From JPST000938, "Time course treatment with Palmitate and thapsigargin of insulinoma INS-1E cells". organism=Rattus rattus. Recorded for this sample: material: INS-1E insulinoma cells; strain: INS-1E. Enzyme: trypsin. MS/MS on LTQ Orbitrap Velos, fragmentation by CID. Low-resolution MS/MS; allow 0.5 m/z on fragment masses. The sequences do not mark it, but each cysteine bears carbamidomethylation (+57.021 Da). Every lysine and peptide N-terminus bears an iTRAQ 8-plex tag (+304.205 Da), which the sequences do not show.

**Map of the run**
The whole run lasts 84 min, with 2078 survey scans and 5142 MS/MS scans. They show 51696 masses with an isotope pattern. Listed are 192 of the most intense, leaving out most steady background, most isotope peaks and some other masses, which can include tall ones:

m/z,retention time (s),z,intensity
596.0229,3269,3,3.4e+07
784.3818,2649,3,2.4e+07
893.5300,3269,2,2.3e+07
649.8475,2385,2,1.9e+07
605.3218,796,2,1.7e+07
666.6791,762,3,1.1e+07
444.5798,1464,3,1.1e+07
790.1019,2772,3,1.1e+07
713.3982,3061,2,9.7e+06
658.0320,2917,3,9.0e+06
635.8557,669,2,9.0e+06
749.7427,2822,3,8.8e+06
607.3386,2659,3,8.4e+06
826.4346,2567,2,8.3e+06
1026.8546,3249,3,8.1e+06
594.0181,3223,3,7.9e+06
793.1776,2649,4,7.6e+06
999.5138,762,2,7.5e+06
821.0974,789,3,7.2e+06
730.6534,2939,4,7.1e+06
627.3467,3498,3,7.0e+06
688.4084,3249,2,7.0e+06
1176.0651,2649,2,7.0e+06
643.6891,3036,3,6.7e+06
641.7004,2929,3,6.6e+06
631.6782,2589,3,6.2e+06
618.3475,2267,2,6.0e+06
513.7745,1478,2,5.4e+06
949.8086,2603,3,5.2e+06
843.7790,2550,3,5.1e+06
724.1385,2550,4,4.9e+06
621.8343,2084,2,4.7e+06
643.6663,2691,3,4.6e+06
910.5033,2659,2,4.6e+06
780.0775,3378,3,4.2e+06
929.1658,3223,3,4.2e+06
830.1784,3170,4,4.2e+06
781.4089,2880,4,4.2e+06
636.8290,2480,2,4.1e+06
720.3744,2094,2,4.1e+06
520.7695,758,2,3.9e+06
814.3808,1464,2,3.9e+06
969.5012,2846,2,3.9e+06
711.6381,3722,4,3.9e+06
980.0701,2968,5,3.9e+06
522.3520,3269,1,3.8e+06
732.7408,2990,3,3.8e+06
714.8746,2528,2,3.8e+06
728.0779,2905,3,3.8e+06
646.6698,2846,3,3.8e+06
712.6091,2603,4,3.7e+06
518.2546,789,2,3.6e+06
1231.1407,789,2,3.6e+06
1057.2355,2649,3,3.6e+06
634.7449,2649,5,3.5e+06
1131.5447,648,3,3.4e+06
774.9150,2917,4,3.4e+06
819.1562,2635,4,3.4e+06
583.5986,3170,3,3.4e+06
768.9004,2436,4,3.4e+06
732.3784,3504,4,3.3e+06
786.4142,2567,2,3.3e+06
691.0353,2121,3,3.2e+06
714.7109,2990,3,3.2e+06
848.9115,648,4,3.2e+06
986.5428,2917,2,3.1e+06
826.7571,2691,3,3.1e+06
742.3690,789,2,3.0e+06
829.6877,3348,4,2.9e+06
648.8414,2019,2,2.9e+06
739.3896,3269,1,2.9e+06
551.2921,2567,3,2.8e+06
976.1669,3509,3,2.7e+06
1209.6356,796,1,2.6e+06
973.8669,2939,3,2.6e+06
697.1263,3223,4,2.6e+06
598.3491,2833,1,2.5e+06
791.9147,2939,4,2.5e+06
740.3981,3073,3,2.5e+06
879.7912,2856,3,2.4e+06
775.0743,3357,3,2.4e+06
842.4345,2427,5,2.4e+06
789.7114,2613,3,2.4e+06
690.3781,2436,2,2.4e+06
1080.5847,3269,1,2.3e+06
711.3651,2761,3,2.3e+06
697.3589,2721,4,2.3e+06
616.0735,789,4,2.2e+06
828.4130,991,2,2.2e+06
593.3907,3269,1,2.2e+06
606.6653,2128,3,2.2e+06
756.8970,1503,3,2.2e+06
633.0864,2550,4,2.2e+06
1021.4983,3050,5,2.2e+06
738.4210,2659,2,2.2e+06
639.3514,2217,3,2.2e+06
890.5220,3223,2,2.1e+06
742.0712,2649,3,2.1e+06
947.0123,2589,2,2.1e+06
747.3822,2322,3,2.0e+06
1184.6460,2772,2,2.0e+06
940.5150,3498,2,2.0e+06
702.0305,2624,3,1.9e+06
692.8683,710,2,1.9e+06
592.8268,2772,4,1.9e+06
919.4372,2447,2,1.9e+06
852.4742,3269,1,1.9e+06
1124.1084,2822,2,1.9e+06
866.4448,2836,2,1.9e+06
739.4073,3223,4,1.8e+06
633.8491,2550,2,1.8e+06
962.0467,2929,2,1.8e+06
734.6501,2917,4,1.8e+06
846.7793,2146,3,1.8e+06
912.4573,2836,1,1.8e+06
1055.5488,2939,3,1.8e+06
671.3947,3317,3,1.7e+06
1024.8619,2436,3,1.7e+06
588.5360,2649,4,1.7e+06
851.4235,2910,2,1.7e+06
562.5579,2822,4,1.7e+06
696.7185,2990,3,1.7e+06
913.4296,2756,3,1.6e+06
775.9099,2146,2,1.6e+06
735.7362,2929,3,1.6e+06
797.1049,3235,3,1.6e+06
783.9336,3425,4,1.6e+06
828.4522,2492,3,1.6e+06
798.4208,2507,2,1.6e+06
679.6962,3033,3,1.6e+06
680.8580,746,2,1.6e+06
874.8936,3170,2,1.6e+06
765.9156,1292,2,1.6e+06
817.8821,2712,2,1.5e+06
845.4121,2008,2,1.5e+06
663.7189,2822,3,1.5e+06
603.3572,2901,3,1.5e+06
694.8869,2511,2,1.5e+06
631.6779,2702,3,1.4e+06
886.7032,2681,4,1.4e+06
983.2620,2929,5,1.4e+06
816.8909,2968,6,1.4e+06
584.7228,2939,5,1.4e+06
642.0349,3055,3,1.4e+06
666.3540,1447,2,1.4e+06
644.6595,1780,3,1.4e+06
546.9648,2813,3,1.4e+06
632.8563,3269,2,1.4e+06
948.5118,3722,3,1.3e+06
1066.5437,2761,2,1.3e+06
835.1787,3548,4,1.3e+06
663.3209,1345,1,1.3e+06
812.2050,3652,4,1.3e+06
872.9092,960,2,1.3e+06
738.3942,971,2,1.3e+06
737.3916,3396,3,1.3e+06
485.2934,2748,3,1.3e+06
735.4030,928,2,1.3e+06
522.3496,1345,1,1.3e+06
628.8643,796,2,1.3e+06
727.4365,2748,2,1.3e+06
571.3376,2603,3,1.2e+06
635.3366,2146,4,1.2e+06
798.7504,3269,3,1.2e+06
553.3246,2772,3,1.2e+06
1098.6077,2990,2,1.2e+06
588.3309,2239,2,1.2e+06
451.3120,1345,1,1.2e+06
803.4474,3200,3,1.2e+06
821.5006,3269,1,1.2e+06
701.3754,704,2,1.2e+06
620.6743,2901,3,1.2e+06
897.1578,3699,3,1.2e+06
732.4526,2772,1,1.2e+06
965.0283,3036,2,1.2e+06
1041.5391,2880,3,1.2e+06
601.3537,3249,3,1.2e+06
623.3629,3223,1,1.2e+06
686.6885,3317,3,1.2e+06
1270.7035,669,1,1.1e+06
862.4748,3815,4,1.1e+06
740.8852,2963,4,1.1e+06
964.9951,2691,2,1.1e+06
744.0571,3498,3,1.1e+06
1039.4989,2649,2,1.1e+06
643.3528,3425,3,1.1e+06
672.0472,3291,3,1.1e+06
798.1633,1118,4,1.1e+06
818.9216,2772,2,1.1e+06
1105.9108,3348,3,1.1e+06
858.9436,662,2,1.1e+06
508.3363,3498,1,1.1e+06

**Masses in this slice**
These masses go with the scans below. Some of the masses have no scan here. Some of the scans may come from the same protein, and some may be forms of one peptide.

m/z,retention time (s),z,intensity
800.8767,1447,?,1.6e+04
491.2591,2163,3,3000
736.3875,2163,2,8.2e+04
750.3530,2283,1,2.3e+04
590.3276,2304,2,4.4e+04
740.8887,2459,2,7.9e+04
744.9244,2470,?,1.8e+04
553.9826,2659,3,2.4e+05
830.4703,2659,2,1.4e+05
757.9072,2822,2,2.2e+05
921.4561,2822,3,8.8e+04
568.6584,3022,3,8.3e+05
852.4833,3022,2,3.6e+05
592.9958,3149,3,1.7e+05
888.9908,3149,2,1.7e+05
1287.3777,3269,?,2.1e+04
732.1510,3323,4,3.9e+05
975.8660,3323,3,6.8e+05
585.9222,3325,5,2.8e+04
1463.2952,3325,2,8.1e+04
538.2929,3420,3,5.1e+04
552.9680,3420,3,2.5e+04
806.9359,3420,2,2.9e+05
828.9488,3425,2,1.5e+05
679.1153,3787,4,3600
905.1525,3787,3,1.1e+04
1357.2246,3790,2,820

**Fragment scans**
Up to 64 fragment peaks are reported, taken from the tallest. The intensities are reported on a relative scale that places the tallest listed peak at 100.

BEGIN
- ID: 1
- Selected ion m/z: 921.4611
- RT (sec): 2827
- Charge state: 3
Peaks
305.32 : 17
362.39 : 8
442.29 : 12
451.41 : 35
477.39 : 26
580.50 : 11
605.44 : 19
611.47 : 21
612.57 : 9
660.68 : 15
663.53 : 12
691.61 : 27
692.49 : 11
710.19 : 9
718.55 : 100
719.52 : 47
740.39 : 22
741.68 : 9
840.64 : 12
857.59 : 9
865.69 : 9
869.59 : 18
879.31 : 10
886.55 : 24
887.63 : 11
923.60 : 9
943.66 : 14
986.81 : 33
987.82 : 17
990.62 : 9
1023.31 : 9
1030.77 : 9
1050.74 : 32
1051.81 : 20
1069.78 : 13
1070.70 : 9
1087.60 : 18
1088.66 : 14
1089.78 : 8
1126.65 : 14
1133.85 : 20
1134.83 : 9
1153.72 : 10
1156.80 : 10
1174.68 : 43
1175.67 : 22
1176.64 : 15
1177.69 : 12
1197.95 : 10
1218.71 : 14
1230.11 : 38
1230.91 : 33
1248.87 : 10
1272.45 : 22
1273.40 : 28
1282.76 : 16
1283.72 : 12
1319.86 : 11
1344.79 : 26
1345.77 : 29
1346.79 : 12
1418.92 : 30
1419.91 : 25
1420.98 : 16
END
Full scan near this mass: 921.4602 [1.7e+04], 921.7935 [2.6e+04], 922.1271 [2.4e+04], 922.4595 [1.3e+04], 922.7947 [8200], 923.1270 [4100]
Proposed sequence: DANLPAGSM(ox)AAVGLSW(diox)EECK
P(correct): 0.90
Protein: Fatty acid synthase (Fasn, P12785, Rattus norvegicus)
Fragment matches:
m/z 451.41: y_1+
m/z 611.47: y_2+
m/z 740.39: y_3+
m/z 869.59: y_4+
m/z 1087.60: y_5+
m/z 1174.68: y_6+
m/z 1344.79: y_8+
m/z 1023.31: y_16++
m/z 605.44: b_3+
m/z 718.55: b_4+
m/z 886.55: b_6+
m/z 943.66: b_7+
m/z 1030.77: b_8+
m/z 1248.87: b_10+
m/z 1319.86: b_11+
m/z 660.68: b_11++
m/z 1418.92: b_12+
m/z 710.19: b_12++
m/z 1156.80: b_19++
m/z 612.57: y_2+ 13C
m/z 719.52: b_4+ 13C
m/z 887.63: b_6+ 13C
m/z 1088.66: y_5+ 13C
m/z 1175.67: y_6+ 13C
m/z 1419.91: b_12+ 13C

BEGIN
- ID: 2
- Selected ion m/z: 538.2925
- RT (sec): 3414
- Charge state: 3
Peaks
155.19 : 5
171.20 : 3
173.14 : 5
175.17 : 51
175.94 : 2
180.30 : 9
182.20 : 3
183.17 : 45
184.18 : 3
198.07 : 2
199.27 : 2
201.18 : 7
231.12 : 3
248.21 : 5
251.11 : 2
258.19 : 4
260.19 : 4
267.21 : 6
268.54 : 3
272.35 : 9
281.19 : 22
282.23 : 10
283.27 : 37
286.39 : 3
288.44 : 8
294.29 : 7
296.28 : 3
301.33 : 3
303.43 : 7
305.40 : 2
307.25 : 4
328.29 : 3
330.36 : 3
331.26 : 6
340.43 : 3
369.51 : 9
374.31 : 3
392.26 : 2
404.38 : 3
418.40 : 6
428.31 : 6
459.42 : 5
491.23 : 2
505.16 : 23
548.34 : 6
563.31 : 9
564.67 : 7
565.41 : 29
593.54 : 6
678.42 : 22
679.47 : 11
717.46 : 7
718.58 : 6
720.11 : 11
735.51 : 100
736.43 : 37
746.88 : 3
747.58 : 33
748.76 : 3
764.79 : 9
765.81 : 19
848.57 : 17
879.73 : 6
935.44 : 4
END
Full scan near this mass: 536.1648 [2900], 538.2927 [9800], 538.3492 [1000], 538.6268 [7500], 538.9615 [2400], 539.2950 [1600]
Proposed sequence: LFLSIGDDCLR
P(correct): 0.99
Protein: Nucleolar protein 11 (Nol11, A0A0G2K1A9, Rattus norvegicus)
Fragment matches:
m/z 175.17: y_1+
m/z 288.44: y_2+
m/z 563.31: y_4+
m/z 735.51: y_6+
m/z 848.57: y_7+
m/z 418.40: b_1+
m/z 565.41: b_2+
m/z 283.27: b_2++
m/z 765.81: b_4+
m/z 720.11: b_10++
m/z 747.58: b_4-H2O+
m/z 678.42: y_5+ or b_3+
m/z 736.43: y_6+ 13C
m/z 748.76: b_4-H2O+ 13C

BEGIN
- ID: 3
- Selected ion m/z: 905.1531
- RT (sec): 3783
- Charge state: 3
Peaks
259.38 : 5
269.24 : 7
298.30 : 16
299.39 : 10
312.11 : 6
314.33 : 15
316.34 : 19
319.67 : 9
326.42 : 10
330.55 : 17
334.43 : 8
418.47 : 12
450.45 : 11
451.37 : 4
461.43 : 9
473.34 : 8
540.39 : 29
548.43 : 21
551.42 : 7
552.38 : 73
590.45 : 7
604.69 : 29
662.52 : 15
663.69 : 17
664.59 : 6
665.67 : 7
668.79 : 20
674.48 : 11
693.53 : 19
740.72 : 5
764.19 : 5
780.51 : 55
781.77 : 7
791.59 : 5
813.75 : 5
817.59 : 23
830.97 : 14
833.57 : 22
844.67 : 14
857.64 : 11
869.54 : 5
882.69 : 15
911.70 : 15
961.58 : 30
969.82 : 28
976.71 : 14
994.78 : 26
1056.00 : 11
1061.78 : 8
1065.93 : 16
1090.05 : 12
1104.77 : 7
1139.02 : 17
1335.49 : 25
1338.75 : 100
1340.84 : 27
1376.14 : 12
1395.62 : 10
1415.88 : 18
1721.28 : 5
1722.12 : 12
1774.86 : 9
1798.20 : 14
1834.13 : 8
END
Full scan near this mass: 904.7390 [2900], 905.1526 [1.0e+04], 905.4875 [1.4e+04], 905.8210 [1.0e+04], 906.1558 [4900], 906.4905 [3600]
Proposed sequence: IWCFGPDGTGPNILTDITK
P(correct): 0.99
Protein: Elongation factor 2 (Eef2, P05197, Rattus norvegicus)
Fragment matches:
m/z 552.38: y_2+
m/z 665.67: y_3+
m/z 780.51: y_4+
m/z 994.78: y_6+
m/z 1376.14: y_10+
m/z 1056.00: y_17++
m/z 418.47: b_1+
m/z 604.69: b_2+
m/z 911.70: b_4+
m/z 1065.93: b_6+
m/z 1338.75: b_9+
m/z 1395.62: b_10+
m/z 976.71: y_6-H2O+

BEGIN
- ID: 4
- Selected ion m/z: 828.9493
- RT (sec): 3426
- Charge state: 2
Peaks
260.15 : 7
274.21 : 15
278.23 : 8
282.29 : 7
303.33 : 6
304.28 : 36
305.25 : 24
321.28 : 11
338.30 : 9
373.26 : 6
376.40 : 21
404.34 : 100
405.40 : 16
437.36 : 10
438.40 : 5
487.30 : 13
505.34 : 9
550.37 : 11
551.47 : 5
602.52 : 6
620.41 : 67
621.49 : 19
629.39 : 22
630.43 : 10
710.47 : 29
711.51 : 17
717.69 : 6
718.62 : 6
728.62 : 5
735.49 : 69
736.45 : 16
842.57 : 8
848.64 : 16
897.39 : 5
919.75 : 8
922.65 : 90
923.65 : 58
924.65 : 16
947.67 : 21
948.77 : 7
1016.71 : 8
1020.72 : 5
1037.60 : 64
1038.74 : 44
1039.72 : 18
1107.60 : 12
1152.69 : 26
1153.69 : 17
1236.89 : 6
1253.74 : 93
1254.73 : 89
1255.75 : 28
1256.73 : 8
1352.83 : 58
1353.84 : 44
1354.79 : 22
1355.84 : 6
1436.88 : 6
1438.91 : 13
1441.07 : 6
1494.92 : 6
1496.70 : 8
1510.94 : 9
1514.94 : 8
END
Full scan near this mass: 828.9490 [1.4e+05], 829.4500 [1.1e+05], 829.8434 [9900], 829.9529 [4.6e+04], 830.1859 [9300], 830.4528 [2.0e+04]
Proposed sequence: VTDDLVCLVYR
P(correct): 0.99
Protein: Signal recognition particle 9 kDa protein (Srp9, A6JGK9, Rattus norvegicus)
Fragment matches:
m/z 338.30: y_2+
m/z 437.36: y_3+
m/z 550.37: y_4+
m/z 710.47: y_5+
m/z 922.65: y_7+
m/z 1037.60: y_8+
m/z 1152.69: y_9+
m/z 1253.74: y_10+
m/z 404.34: b_1+
m/z 505.34: b_2+
m/z 620.41: b_3+
m/z 735.49: b_4+
m/z 848.64: b_5+
m/z 947.67: b_6+
m/z 1107.60: b_7+
m/z 321.28: y_2-NH3+
m/z 1020.72: y_8-NH3+
m/z 487.30: b_2-H2O+
m/z 602.52: b_3-H2O+
m/z 376.40: a_1+
m/z 405.40: b_1+ 13C
m/z 621.49: b_3+ 13C
m/z 711.51: y_5+ 13C
m/z 736.45: b_4+ 13C
m/z 923.65: y_7+ 13C
m/z 948.77: b_6+ 13C
m/z 1038.74: y_8+ 13C
m/z 1153.69: y_9+ 13C
m/z 1254.73: y_10+ 13C

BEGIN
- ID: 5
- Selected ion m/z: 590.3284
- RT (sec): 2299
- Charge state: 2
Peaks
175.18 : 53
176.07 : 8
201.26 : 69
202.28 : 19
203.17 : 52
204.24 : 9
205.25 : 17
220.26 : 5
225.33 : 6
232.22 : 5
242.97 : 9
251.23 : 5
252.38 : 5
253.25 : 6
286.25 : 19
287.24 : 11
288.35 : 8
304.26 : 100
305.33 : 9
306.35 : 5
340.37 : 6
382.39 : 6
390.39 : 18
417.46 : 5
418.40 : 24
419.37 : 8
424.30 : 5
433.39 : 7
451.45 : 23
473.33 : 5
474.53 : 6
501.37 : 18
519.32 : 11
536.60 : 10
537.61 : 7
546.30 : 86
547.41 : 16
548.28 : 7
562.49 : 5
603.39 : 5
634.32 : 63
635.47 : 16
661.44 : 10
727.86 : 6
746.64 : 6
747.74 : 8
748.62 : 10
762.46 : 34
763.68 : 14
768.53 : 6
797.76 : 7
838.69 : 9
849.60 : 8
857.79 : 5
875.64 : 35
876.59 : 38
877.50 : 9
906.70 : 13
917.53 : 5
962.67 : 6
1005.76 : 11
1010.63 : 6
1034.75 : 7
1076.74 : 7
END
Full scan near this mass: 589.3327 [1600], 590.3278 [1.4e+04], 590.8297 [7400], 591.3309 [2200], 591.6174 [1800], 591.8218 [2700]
Proposed sequence: ISEEIER
P(correct): 0.45
Close rivals: LSEEIER 0.05; ISEELER 0.05
The I/L forms fit the peaks equally well.
Protein: Nesprin-2 (Syne2, A0A8I5ZNW6, Rattus norvegicus), if the peptide is right
Fragment matches for the first candidate:
m/z 175.18: y_1+
m/z 304.26: y_2+
m/z 417.46: y_3+
m/z 546.30: y_4+
m/z 762.46: y_6+
m/z 418.40: b_1+
m/z 634.32: b_3+
m/z 876.59: b_5+
m/z 1005.76: b_6+
m/z 286.25: y_2-H2O+
m/z 390.39: a_1+
m/z 419.37: b_1+ 13C
m/z 547.41: y_4+ 13C
m/z 635.47: b_3+ 13C
m/z 877.50: b_5+ 13C

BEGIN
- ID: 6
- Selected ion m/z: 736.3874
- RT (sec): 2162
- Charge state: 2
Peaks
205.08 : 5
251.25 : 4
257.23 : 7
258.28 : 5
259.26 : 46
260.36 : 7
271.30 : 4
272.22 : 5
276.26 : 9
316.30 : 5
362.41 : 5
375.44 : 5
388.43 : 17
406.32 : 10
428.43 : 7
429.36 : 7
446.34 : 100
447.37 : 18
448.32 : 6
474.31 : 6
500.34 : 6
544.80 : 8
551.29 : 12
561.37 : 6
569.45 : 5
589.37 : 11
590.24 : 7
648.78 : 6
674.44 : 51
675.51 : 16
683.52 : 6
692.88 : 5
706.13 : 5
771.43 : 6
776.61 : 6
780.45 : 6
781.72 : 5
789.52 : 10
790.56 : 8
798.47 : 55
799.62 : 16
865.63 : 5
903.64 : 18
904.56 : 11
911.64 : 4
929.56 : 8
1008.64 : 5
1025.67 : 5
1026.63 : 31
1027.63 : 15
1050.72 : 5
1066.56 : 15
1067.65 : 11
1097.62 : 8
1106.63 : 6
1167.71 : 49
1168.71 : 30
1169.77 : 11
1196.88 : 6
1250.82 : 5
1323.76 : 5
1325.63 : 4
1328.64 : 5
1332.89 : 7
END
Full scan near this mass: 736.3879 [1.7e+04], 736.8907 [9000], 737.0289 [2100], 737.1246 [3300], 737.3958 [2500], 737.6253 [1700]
Proposed sequence: TYNDIDAVTR
P(correct): 0.99
Protein: Trafficking kinesin protein 1 (Trak1, A0A8I6AI05, Rattus norvegicus)
Fragment matches:
m/z 276.26: y_2+
m/z 375.44: y_3+
m/z 446.34: y_4+
m/z 561.37: y_5+
m/z 674.44: y_6+
m/z 789.52: y_7+
m/z 903.64: y_8+
m/z 1066.56: y_9+
m/z 406.32: b_1+
m/z 569.45: b_2+
m/z 683.52: b_3+
m/z 798.47: b_4+
m/z 911.64: b_5+
m/z 1026.63: b_6+
m/z 1097.62: b_7+
m/z 259.26: y_2-NH3+
m/z 771.43: y_7-H2O+
m/z 551.29: b_2-H2O+
m/z 780.45: b_4-H2O+
m/z 1008.64: b_6-H2O+
m/z 447.37: y_4+ 13C
m/z 675.51: y_6+ 13C
m/z 799.62: b_4+ 13C
m/z 904.56: y_8+ 13C
m/z 1027.63: b_6+ 13C
m/z 1067.65: y_9+ 13C

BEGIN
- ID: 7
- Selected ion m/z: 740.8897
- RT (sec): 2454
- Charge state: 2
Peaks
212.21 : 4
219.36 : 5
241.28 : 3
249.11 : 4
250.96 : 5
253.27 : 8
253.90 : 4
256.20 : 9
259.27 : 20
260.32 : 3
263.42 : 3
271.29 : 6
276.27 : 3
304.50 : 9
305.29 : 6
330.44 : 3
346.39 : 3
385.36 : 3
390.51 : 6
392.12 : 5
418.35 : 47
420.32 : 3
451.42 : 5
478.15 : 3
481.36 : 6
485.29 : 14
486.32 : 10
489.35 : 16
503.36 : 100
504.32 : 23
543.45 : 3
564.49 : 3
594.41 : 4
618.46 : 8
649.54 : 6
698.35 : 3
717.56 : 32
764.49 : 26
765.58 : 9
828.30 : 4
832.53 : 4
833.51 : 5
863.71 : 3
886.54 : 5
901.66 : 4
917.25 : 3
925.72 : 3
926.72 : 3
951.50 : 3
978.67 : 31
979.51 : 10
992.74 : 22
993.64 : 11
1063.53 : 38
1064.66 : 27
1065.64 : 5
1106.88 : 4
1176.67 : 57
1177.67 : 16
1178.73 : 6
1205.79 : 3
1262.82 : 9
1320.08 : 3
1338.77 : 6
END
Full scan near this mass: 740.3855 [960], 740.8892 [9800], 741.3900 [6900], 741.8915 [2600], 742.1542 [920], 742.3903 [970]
Proposed sequence: LACDVDQVTR
P(correct): 0.99
Protein: DNA-dependent protein kinase catalytic subunit (Prkdc, D3ZTN0, Rattus norvegicus)
Fragment matches:
m/z 276.27: y_2+
m/z 503.36: y_4+
m/z 618.46: y_5+
m/z 717.56: y_6+
m/z 832.53: y_7+
m/z 992.74: y_8+
m/z 1063.53: y_9+
m/z 418.35: b_1+
m/z 489.35: b_2+
m/z 649.54: b_3+
m/z 764.49: b_4+
m/z 863.71: b_5+
m/z 978.67: b_6+
m/z 1205.79: b_8+
m/z 259.27: y_2-NH3+
m/z 485.29: y_4-H2O+
m/z 390.51: a_1+
m/z 504.32: y_4+ 13C
m/z 765.58: b_4+ 13C
m/z 979.51: b_6+ 13C
m/z 993.64: y_8+ 13C
m/z 1064.66: y_9+ 13C

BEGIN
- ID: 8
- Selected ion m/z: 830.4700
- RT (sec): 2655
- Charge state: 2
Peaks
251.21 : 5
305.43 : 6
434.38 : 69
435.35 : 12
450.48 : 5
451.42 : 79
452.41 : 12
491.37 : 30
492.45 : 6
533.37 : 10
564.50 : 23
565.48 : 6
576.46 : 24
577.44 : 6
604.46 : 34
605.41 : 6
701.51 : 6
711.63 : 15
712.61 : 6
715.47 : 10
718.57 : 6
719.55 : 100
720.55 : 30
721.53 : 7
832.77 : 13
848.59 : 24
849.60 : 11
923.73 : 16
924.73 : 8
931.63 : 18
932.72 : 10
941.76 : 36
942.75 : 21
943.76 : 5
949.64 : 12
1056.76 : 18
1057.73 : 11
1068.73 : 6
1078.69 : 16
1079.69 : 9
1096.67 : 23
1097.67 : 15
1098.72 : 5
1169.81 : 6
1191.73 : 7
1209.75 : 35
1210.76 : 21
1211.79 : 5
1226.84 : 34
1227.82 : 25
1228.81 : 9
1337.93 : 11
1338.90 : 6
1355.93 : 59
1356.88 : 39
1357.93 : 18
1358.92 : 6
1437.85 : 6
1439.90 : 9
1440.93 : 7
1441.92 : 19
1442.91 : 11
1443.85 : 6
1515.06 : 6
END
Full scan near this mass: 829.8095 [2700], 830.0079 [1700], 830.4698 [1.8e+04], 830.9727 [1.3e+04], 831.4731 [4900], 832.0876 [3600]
Proposed sequence: EGIDETFIK
P(correct): 0.99
Protein: HEAT repeat-containing protein 1 (Heatr1, M0R3U0, Rattus norvegicus)
Fragment matches:
m/z 451.42: y_1+
m/z 564.50: y_2+
m/z 711.63: y_3+
m/z 941.76: y_5+
m/z 1056.76: y_6+
m/z 1169.81: y_7+
m/z 1226.84: y_8+
m/z 434.38: b_1+
m/z 491.37: b_2+
m/z 604.46: b_3+
m/z 719.55: b_4+
m/z 848.59: b_5+
m/z 949.64: b_6+
m/z 1096.67: b_7+
m/z 1209.75: b_8+
m/z 923.73: y_5-H2O+
m/z 701.51: b_4-H2O+
m/z 931.63: b_6-H2O+
m/z 1078.69: b_7-H2O+
m/z 1191.73: b_8-H2O+
m/z 576.46: a_3+
m/z 1068.73: a_7+
m/z 435.35: b_1+ 13C
m/z 452.41: y_1+ 13C
m/z 492.45: b_2+ 13C
m/z 565.48: y_2+ 13C
m/z 605.41: b_3+ 13C
m/z 712.61: y_3+ 13C
m/z 720.55: b_4+ 13C
m/z 849.60: b_5+ 13C
m/z 924.73: y_5-H2O+ 13C
m/z 932.72: b_6-H2O+ 13C
m/z 942.75: y_5+ 13C
m/z 1057.73: y_6+ 13C
m/z 1079.69: b_7-H2O+ 13C
m/z 1097.67: b_7+ 13C
m/z 1210.76: b_8+ 13C
m/z 1227.82: y_8+ 13C

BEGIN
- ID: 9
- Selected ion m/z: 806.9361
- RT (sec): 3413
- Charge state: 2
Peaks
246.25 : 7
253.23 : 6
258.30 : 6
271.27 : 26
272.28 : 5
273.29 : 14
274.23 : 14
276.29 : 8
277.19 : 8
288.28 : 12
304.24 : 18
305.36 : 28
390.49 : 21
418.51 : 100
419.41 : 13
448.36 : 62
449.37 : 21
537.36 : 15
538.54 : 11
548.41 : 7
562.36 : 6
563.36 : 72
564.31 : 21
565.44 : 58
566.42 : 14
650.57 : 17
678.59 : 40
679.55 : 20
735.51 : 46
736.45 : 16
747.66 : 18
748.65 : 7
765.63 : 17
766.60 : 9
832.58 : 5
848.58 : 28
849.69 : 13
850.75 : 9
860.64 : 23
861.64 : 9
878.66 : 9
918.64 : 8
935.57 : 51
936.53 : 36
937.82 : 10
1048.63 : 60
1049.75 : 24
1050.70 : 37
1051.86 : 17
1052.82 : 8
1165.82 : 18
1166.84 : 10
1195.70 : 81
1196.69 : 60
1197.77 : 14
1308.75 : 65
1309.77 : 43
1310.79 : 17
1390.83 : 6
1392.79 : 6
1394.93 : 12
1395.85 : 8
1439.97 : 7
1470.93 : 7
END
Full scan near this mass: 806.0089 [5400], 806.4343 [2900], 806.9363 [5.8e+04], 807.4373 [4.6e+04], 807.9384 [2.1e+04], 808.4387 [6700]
The same neutral mass as scan 2, at another charge and at about the same time. Shared peaks include that scan's b_1+, b_2+, b_4+, y_2+, y_4+, y_6+ and y_7+.
Proposed sequence: LFLSIGDDCLR
P(correct): 0.99
Protein: Nucleolar protein 11 (Nol11, A0A0G2K1A9, Rattus norvegicus)
Fragment matches:
m/z 288.28: y_2+
m/z 448.36: y_3+
m/z 563.36: y_4+
m/z 735.51: y_6+
m/z 848.58: y_7+
m/z 935.57: y_8+
m/z 1048.63: y_9+
m/z 1195.70: y_10+
m/z 418.51: b_1+
m/z 565.44: b_2+
m/z 678.59: b_3+
m/z 765.63: b_4+
m/z 878.66: b_5+
m/z 1050.70: b_7+
m/z 1165.82: b_8+
m/z 271.27: y_2-NH3+
m/z 548.41: b_2-NH3+
m/z 747.66: b_4-H2O+
m/z 860.64: b_5-H2O+
m/z 390.49: a_1+
m/z 537.36: a_2+
m/z 650.57: a_3+
m/z 419.41: b_1+ 13C
m/z 449.37: y_3+ 13C
m/z 564.31: y_4+ 13C
m/z 566.42: b_2+ 13C
m/z 679.55: b_3+ 13C
m/z 736.45: y_6+ 13C
m/z 748.65: b_4-H2O+ 13C
m/z 766.60: b_4+ 13C
m/z 849.69: y_7+ 13C
m/z 861.64: b_5-H2O+ 13C
m/z 936.53: y_8+ 13C
m/z 1049.75: y_9+ 13C
m/z 1051.86: b_7+ 13C
m/z 1166.84: b_8+ 13C
m/z 1196.69: y_10+ 13C

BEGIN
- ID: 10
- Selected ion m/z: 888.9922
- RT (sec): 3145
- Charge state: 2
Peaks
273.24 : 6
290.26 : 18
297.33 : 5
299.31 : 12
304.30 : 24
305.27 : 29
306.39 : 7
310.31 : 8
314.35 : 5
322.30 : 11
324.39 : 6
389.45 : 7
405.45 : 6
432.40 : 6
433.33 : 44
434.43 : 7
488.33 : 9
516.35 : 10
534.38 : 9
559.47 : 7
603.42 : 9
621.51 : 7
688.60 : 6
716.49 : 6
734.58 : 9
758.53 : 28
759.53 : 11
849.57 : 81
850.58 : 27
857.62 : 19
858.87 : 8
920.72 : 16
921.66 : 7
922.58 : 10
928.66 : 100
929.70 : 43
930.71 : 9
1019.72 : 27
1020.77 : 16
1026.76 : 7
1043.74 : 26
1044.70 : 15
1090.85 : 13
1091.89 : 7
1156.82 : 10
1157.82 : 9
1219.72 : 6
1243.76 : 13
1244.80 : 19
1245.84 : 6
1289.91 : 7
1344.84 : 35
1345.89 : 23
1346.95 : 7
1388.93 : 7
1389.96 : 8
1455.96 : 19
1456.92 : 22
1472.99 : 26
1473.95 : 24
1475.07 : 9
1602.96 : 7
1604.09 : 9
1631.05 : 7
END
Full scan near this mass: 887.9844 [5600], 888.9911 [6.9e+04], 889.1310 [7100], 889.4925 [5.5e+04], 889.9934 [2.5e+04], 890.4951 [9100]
Proposed sequence: QTSLDAVAQAVVDR
P(correct): 0.99
Protein: TGF-beta activated kinase 1/MAP3K7 binding protein 1 (Tab1, A0A0U1RRU5, Rattus norvegicus)
Fragment matches:
m/z 290.26: y_2+
m/z 389.45: y_3+
m/z 488.33: y_4+
m/z 559.47: y_5+
m/z 758.53: y_7+
m/z 857.62: y_8+
m/z 928.66: y_9+
m/z 1043.74: y_10+
m/z 1156.82: y_11+
m/z 1243.76: y_12+
m/z 1344.84: y_13+
m/z 433.33: b_1+
m/z 534.38: b_2+
m/z 621.51: b_3+
m/z 734.58: b_4+
m/z 849.57: b_5+
m/z 920.72: b_6+
m/z 1019.72: b_7+
m/z 1090.85: b_8+
m/z 1289.91: b_10+
m/z 1388.93: b_11+
m/z 1602.96: b_13+
m/z 273.24: y_2-NH3+
m/z 1026.76: y_10-NH3+
m/z 516.35: b_2-H2O+
m/z 603.42: b_3-H2O+
m/z 716.49: b_4-H2O+
m/z 405.45: a_1+
m/z 434.43: b_1+ 13C
m/z 759.53: y_7+ 13C
m/z 850.58: b_5+ 13C
m/z 921.66: b_6+ 13C
m/z 929.70: y_9+ 13C
m/z 1020.77: b_7+ 13C
m/z 1044.70: y_10+ 13C
m/z 1091.89: b_8+ 13C
m/z 1157.82: y_11+ 13C
m/z 1345.89: y_13+ 13C

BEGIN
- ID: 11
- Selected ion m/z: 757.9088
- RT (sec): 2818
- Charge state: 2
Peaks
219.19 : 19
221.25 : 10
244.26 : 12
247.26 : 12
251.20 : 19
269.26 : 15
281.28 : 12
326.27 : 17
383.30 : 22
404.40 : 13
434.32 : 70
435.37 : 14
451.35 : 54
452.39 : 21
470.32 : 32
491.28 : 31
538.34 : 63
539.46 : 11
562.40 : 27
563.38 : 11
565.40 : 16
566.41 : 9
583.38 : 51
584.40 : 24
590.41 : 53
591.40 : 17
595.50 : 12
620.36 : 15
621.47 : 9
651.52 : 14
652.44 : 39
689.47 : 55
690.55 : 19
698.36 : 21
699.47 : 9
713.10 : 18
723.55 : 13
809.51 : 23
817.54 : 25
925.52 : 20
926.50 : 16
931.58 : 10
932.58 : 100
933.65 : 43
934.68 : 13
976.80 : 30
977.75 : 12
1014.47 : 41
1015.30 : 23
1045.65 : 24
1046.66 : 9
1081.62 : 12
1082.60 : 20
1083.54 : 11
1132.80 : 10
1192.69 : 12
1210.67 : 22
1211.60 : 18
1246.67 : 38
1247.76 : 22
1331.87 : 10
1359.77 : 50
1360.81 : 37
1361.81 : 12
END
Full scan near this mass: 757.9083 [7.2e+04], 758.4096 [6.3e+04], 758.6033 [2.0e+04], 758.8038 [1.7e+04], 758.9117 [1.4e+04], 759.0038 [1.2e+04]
Proposed sequence: EGVVQDLSGGIH
P(correct): 0.99
Protein: Lactosylceramide alpha-2,3-sialyltransferase (St3gal5, Q68G12, Rattus norvegicus)
Fragment matches:
m/z 269.26: y_2+
m/z 326.27: y_3+
m/z 383.30: y_4+
m/z 470.32: y_5+
m/z 583.38: y_6+
m/z 698.36: y_7+
m/z 925.52: y_9+
m/z 1081.62: y_11+
m/z 434.32: b_1+
m/z 491.28: b_2+
m/z 590.41: b_3+
m/z 689.47: b_4+
m/z 817.54: b_5+
m/z 932.58: b_6+
m/z 1045.65: b_7+
m/z 1132.80: b_8+
m/z 1246.67: b_10+
m/z 1359.77: b_11+
m/z 251.20: y_2-H2O+
m/z 565.40: y_6-H2O+
m/z 562.40: a_3+
m/z 435.37: b_1+ 13C
m/z 584.40: y_6+ 13C
m/z 591.40: b_3+ 13C
m/z 690.55: b_4+ 13C
m/z 699.47: y_7+ 13C
m/z 933.65: b_6+ 13C
m/z 1046.66: b_7+ 13C
m/z 1247.76: b_10+ 13C
m/z 1360.81: b_11+ 13C

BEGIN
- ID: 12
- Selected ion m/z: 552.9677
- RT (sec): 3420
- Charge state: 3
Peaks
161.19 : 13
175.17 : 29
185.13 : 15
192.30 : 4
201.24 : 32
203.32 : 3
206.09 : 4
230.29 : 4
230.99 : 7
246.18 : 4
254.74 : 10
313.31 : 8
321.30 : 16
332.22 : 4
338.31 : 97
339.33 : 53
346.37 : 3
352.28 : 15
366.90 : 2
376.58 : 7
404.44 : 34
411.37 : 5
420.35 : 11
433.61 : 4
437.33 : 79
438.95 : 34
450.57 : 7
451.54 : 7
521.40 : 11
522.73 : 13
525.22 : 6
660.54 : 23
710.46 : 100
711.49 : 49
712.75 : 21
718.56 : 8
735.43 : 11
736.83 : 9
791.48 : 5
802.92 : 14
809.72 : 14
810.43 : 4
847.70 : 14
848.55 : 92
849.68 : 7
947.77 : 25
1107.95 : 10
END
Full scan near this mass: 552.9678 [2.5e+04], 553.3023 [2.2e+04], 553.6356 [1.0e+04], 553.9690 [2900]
The same neutral mass as scan 4, in a different charge state and at about the same time. Shared peaks include scan 4's b_1+, b_4+, b_5+, b_6+, y_2+, y_3+ and y_5+.
Proposed sequence: VTDDLVCLVYR
P(correct): 0.99
Protein: Signal recognition particle 9 kDa protein (Srp9, A6JGK9, Rattus norvegicus)
Fragment matches:
m/z 175.17: y_1+
m/z 338.31: y_2+
m/z 437.33: y_3+
m/z 710.46: y_5+
m/z 809.72: y_6+
m/z 404.44: b_1+
m/z 735.43: b_4+
m/z 848.55: b_5+
m/z 947.77: b_6+
m/z 660.54: b_9++
m/z 321.30: y_2-NH3+
m/z 420.35: y_3-NH3+
m/z 376.58: a_1+
m/z 711.49: y_5+ 13C
m/z 849.68: b_5+ 13C

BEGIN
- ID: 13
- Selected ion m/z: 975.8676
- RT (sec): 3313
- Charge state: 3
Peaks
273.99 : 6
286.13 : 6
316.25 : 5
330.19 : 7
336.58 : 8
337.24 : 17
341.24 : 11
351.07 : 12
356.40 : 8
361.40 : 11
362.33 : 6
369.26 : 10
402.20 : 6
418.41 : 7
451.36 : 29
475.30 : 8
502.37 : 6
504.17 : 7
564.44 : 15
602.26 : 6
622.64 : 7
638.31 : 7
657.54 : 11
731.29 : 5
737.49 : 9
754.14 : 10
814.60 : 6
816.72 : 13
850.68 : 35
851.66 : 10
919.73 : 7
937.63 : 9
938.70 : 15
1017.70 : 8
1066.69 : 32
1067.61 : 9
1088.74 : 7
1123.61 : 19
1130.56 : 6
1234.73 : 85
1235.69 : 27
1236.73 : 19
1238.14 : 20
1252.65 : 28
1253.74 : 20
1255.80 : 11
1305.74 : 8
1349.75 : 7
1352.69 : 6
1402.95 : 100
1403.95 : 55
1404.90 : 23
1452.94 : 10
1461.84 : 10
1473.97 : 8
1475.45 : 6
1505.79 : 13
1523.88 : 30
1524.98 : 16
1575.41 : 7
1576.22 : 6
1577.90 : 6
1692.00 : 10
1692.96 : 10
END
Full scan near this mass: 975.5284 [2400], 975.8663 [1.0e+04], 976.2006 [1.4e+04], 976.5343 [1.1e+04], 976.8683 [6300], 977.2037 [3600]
Proposed sequence: LGFDISEGEVTAPAPATCQILK
P(correct): 0.99
Protein: Phospholysine phosphohistidine inorganic pyrophosphate phosphatase (Lhpp, Q5I0D5, Rattus norvegicus)
Fragment matches:
m/z 451.36: y_1+
m/z 564.44: y_2+
m/z 1066.69: y_6+
m/z 1234.73: y_8+
m/z 1305.74: y_9+
m/z 1402.95: y_10+
m/z 1473.97: y_11+
m/z 418.41: b_1+
m/z 475.30: b_2+
m/z 369.26: b_4++
m/z 850.68: b_5+
m/z 937.63: b_6+
m/z 1123.61: b_8+
m/z 1252.65: b_9+
m/z 1452.94: b_11+
m/z 1523.88: b_12+
m/z 1692.00: b_14+
m/z 1238.14: b_21++
m/z 1505.79: b_12-H2O+
m/z 737.49: b_4+ or y_11++
m/z 851.66: b_5+ 13C
m/z 1067.61: y_6+ 13C
m/z 1235.69: y_8+ 13C
m/z 1253.74: b_9+ 13C
m/z 1403.95: y_10+ 13C
m/z 1524.98: b_12+ 13C
m/z 1692.96: b_14+ 13C

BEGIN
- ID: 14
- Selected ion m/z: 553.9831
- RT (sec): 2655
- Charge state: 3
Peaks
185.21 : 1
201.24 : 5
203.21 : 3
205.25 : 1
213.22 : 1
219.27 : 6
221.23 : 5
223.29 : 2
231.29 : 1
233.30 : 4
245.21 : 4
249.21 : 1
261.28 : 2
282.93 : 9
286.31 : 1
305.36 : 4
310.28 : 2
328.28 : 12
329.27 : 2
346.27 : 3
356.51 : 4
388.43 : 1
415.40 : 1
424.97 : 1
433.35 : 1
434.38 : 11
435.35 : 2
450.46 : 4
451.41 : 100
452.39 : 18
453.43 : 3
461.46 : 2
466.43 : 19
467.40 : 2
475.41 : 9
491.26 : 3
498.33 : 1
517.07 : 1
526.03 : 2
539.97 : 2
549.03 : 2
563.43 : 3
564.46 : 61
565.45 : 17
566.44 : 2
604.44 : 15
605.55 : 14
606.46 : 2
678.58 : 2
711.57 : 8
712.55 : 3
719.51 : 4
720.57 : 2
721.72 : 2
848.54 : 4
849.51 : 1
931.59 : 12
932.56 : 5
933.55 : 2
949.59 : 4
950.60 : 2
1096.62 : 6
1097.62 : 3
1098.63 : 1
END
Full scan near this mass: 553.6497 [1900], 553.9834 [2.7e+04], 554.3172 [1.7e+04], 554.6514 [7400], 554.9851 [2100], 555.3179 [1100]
The same neutral mass as scan 8, at another charge and at about the same time. Shared peaks include that scan's b_3+, b_4+, b_5+, b_6+, b_7+, y_1+, y_2+ and y_3+.
Proposed sequence: EGIDETFIK
P(correct): 0.99
Protein: HEAT repeat-containing protein 1 (Heatr1, M0R3U0, Rattus norvegicus)
Fragment matches:
m/z 451.41: y_1+
m/z 564.46: y_2+
m/z 282.93: y_2++
m/z 711.57: y_3+
m/z 356.51: y_3++
m/z 434.38: b_1+
m/z 491.26: b_2+
m/z 604.44: b_3+
m/z 719.51: b_4+
m/z 848.54: b_5+
m/z 949.59: b_6+
m/z 475.41: b_6++
m/z 1096.62: b_7+
m/z 931.59: b_6-H2O+
m/z 466.43: b_6-H2O++
m/z 435.35: b_1+ 13C
m/z 452.39: y_1+ 13C
m/z 565.45: y_2+ 13C
m/z 712.55: y_3+ 13C
m/z 720.57: b_4+ 13C
m/z 849.51: b_5+ 13C
m/z 932.56: b_6-H2O+ 13C
m/z 950.60: b_6+ 13C
m/z 1097.62: b_7+ 13C

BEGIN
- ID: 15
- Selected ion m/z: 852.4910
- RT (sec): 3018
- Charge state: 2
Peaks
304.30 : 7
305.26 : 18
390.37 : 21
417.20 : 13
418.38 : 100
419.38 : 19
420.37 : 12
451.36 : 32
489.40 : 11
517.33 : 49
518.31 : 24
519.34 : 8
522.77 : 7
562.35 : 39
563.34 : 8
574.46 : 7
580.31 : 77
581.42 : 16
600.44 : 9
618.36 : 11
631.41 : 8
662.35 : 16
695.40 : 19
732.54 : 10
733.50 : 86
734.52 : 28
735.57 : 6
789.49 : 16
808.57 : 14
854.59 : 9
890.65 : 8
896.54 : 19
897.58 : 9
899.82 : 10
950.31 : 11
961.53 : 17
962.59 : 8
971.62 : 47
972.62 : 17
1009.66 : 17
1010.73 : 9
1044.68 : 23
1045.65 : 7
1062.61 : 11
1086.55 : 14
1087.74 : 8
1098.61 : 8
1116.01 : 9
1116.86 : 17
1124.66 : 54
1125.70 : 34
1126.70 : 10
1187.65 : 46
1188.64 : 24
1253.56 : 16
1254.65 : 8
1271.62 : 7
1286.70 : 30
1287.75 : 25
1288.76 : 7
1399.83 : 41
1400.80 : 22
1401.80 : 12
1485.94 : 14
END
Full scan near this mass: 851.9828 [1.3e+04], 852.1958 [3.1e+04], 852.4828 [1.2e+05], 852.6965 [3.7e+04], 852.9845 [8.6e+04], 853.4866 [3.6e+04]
Proposed sequence: LVTDYLDEK
P(correct): 0.90
Protein: Tubulin-specific chaperone D (Tbcd, A0A8I5ZJB6, Rattus norvegicus)
Fragment matches:
m/z 451.36: y_1+
m/z 580.31: y_2+
m/z 695.40: y_3+
m/z 808.57: y_4+
m/z 971.62: y_5+
m/z 1086.55: y_6+
m/z 1187.65: y_7+
m/z 1286.70: y_8+
m/z 418.38: b_1+
m/z 517.33: b_2+
m/z 618.36: b_3+
m/z 733.50: b_4+
m/z 896.54: b_5+
m/z 1009.66: b_6+
m/z 1124.66: b_7+
m/z 1253.56: b_8+
m/z 562.35: y_2-H2O+
m/z 600.44: b_3-H2O+
m/z 390.37: a_1+
m/z 489.40: a_2+
m/z 419.38: b_1+ 13C
m/z 581.42: y_2+ 13C
m/z 734.52: b_4+ 13C
m/z 897.58: b_5+ 13C
m/z 972.62: y_5+ 13C
m/z 1010.73: b_6+ 13C
m/z 1087.74: y_6+ 13C
m/z 1125.70: b_7+ 13C
m/z 1188.64: y_7+ 13C
m/z 1254.65: b_8+ 13C
m/z 1287.75: y_8+ 13C

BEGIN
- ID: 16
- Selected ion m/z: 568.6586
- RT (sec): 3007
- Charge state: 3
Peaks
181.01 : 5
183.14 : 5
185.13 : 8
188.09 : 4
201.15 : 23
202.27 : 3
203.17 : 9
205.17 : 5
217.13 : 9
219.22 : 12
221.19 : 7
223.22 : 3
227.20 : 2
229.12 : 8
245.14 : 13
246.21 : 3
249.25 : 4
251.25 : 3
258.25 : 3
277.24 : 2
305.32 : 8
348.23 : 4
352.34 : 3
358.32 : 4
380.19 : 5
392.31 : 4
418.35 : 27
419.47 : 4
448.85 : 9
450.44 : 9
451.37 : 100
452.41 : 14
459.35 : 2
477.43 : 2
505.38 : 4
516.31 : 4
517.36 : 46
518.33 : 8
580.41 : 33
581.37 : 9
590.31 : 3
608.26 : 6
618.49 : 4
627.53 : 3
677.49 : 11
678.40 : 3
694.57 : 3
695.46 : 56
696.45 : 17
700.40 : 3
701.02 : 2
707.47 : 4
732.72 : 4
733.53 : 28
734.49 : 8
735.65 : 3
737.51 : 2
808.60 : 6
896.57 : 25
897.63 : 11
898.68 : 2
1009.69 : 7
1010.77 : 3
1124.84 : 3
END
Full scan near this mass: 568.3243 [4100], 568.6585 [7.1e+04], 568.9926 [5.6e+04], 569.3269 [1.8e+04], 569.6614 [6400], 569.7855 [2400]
Same neutral mass as scan 15, at another charge and at about the same time. The peaks in common include scan 15's b_3+, b_4+, b_5+, b_6+, y_1+, y_2+, y_3+ and y_4+.
Proposed sequence: LVTDYLDEK
P(correct): 0.99
Protein: Tubulin-specific chaperone D (Tbcd, A0A8I5ZJB6, Rattus norvegicus)
Fragment matches:
m/z 451.37: y_1+
m/z 580.41: y_2+
m/z 695.46: y_3+
m/z 348.23: y_3++
m/z 808.60: y_4+
m/z 418.35: b_1+
m/z 517.36: b_2+
m/z 618.49: b_3+
m/z 733.53: b_4+
m/z 896.57: b_5+
m/z 448.85: b_5++
m/z 1009.69: b_6+
m/z 505.38: b_6++
m/z 627.53: b_8++
m/z 677.49: y_3-H2O+
m/z 358.32: b_4-H2O++
m/z 419.47: b_1+ 13C
m/z 452.41: y_1+ 13C
m/z 518.33: b_2+ 13C
m/z 581.37: y_2+ 13C
m/z 696.45: y_3+ 13C
m/z 734.49: b_4+ 13C
m/z 897.63: b_5+ 13C
m/z 1010.77: b_6+ 13C

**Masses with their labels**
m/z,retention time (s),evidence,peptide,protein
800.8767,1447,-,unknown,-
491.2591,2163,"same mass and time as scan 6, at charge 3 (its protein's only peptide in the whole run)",TYNDIDAVTR,Trak1 (rests on one peptide)
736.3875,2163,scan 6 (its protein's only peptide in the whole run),TYNDIDAVTR,Trak1 (rests on one peptide)
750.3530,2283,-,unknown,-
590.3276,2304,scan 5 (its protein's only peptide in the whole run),ISEEIER (only a guess),"Syne2, if the peptide is right (rests on one peptide)"
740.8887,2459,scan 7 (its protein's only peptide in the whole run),LACDVDQVTR,Prkdc (rests on one peptide)
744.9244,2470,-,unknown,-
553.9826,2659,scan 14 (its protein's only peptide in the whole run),EGIDETFIK,Heatr1 (rests on one peptide)
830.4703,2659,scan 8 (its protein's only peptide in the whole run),EGIDETFIK,Heatr1 (rests on one peptide)
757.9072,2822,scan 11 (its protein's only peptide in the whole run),EGVVQDLSGGIH,St3gal5 (rests on one peptide)
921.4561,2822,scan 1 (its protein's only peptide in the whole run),DANLPAGSM(ox)AAVGLSW(diox)EECK,Fasn (rests on one peptide)
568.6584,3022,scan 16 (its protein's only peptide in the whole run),LVTDYLDEK,Tbcd (rests on one peptide)
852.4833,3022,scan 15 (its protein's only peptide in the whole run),LVTDYLDEK,Tbcd (rests on one peptide)
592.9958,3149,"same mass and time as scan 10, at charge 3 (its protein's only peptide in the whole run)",QTSLDAVAQAVVDR,Tab1 (rests on one peptide)
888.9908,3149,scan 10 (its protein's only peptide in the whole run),QTSLDAVAQAVVDR,Tab1 (rests on one peptide)
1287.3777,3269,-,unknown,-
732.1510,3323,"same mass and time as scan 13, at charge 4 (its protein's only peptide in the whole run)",LGFDISEGEVTAPAPATCQILK,Lhpp (rests on one peptide)
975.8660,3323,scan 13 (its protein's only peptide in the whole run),LGFDISEGEVTAPAPATCQILK,Lhpp (rests on one peptide)
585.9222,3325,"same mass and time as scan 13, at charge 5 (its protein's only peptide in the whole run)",LGFDISEGEVTAPAPATCQILK,Lhpp (rests on one peptide)
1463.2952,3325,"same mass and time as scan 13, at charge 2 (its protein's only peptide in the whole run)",LGFDISEGEVTAPAPATCQILK,Lhpp (rests on one peptide)
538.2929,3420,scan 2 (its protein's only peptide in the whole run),LFLSIGDDCLR,Nol11 (rests on one peptide)
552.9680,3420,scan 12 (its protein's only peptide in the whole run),VTDDLVCLVYR,Srp9 (rests on one peptide)
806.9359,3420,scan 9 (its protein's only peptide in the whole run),LFLSIGDDCLR,Nol11 (rests on one peptide)
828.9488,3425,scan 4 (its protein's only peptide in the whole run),VTDDLVCLVYR,Srp9 (rests on one peptide)
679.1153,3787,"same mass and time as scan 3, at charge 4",IWCFGPDGTGPNILTDITK,Eef2
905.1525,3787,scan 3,IWCFGPDGTGPNILTDITK,Eef2
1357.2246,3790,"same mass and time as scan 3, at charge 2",IWCFGPDGTGPNILTDITK,Eef2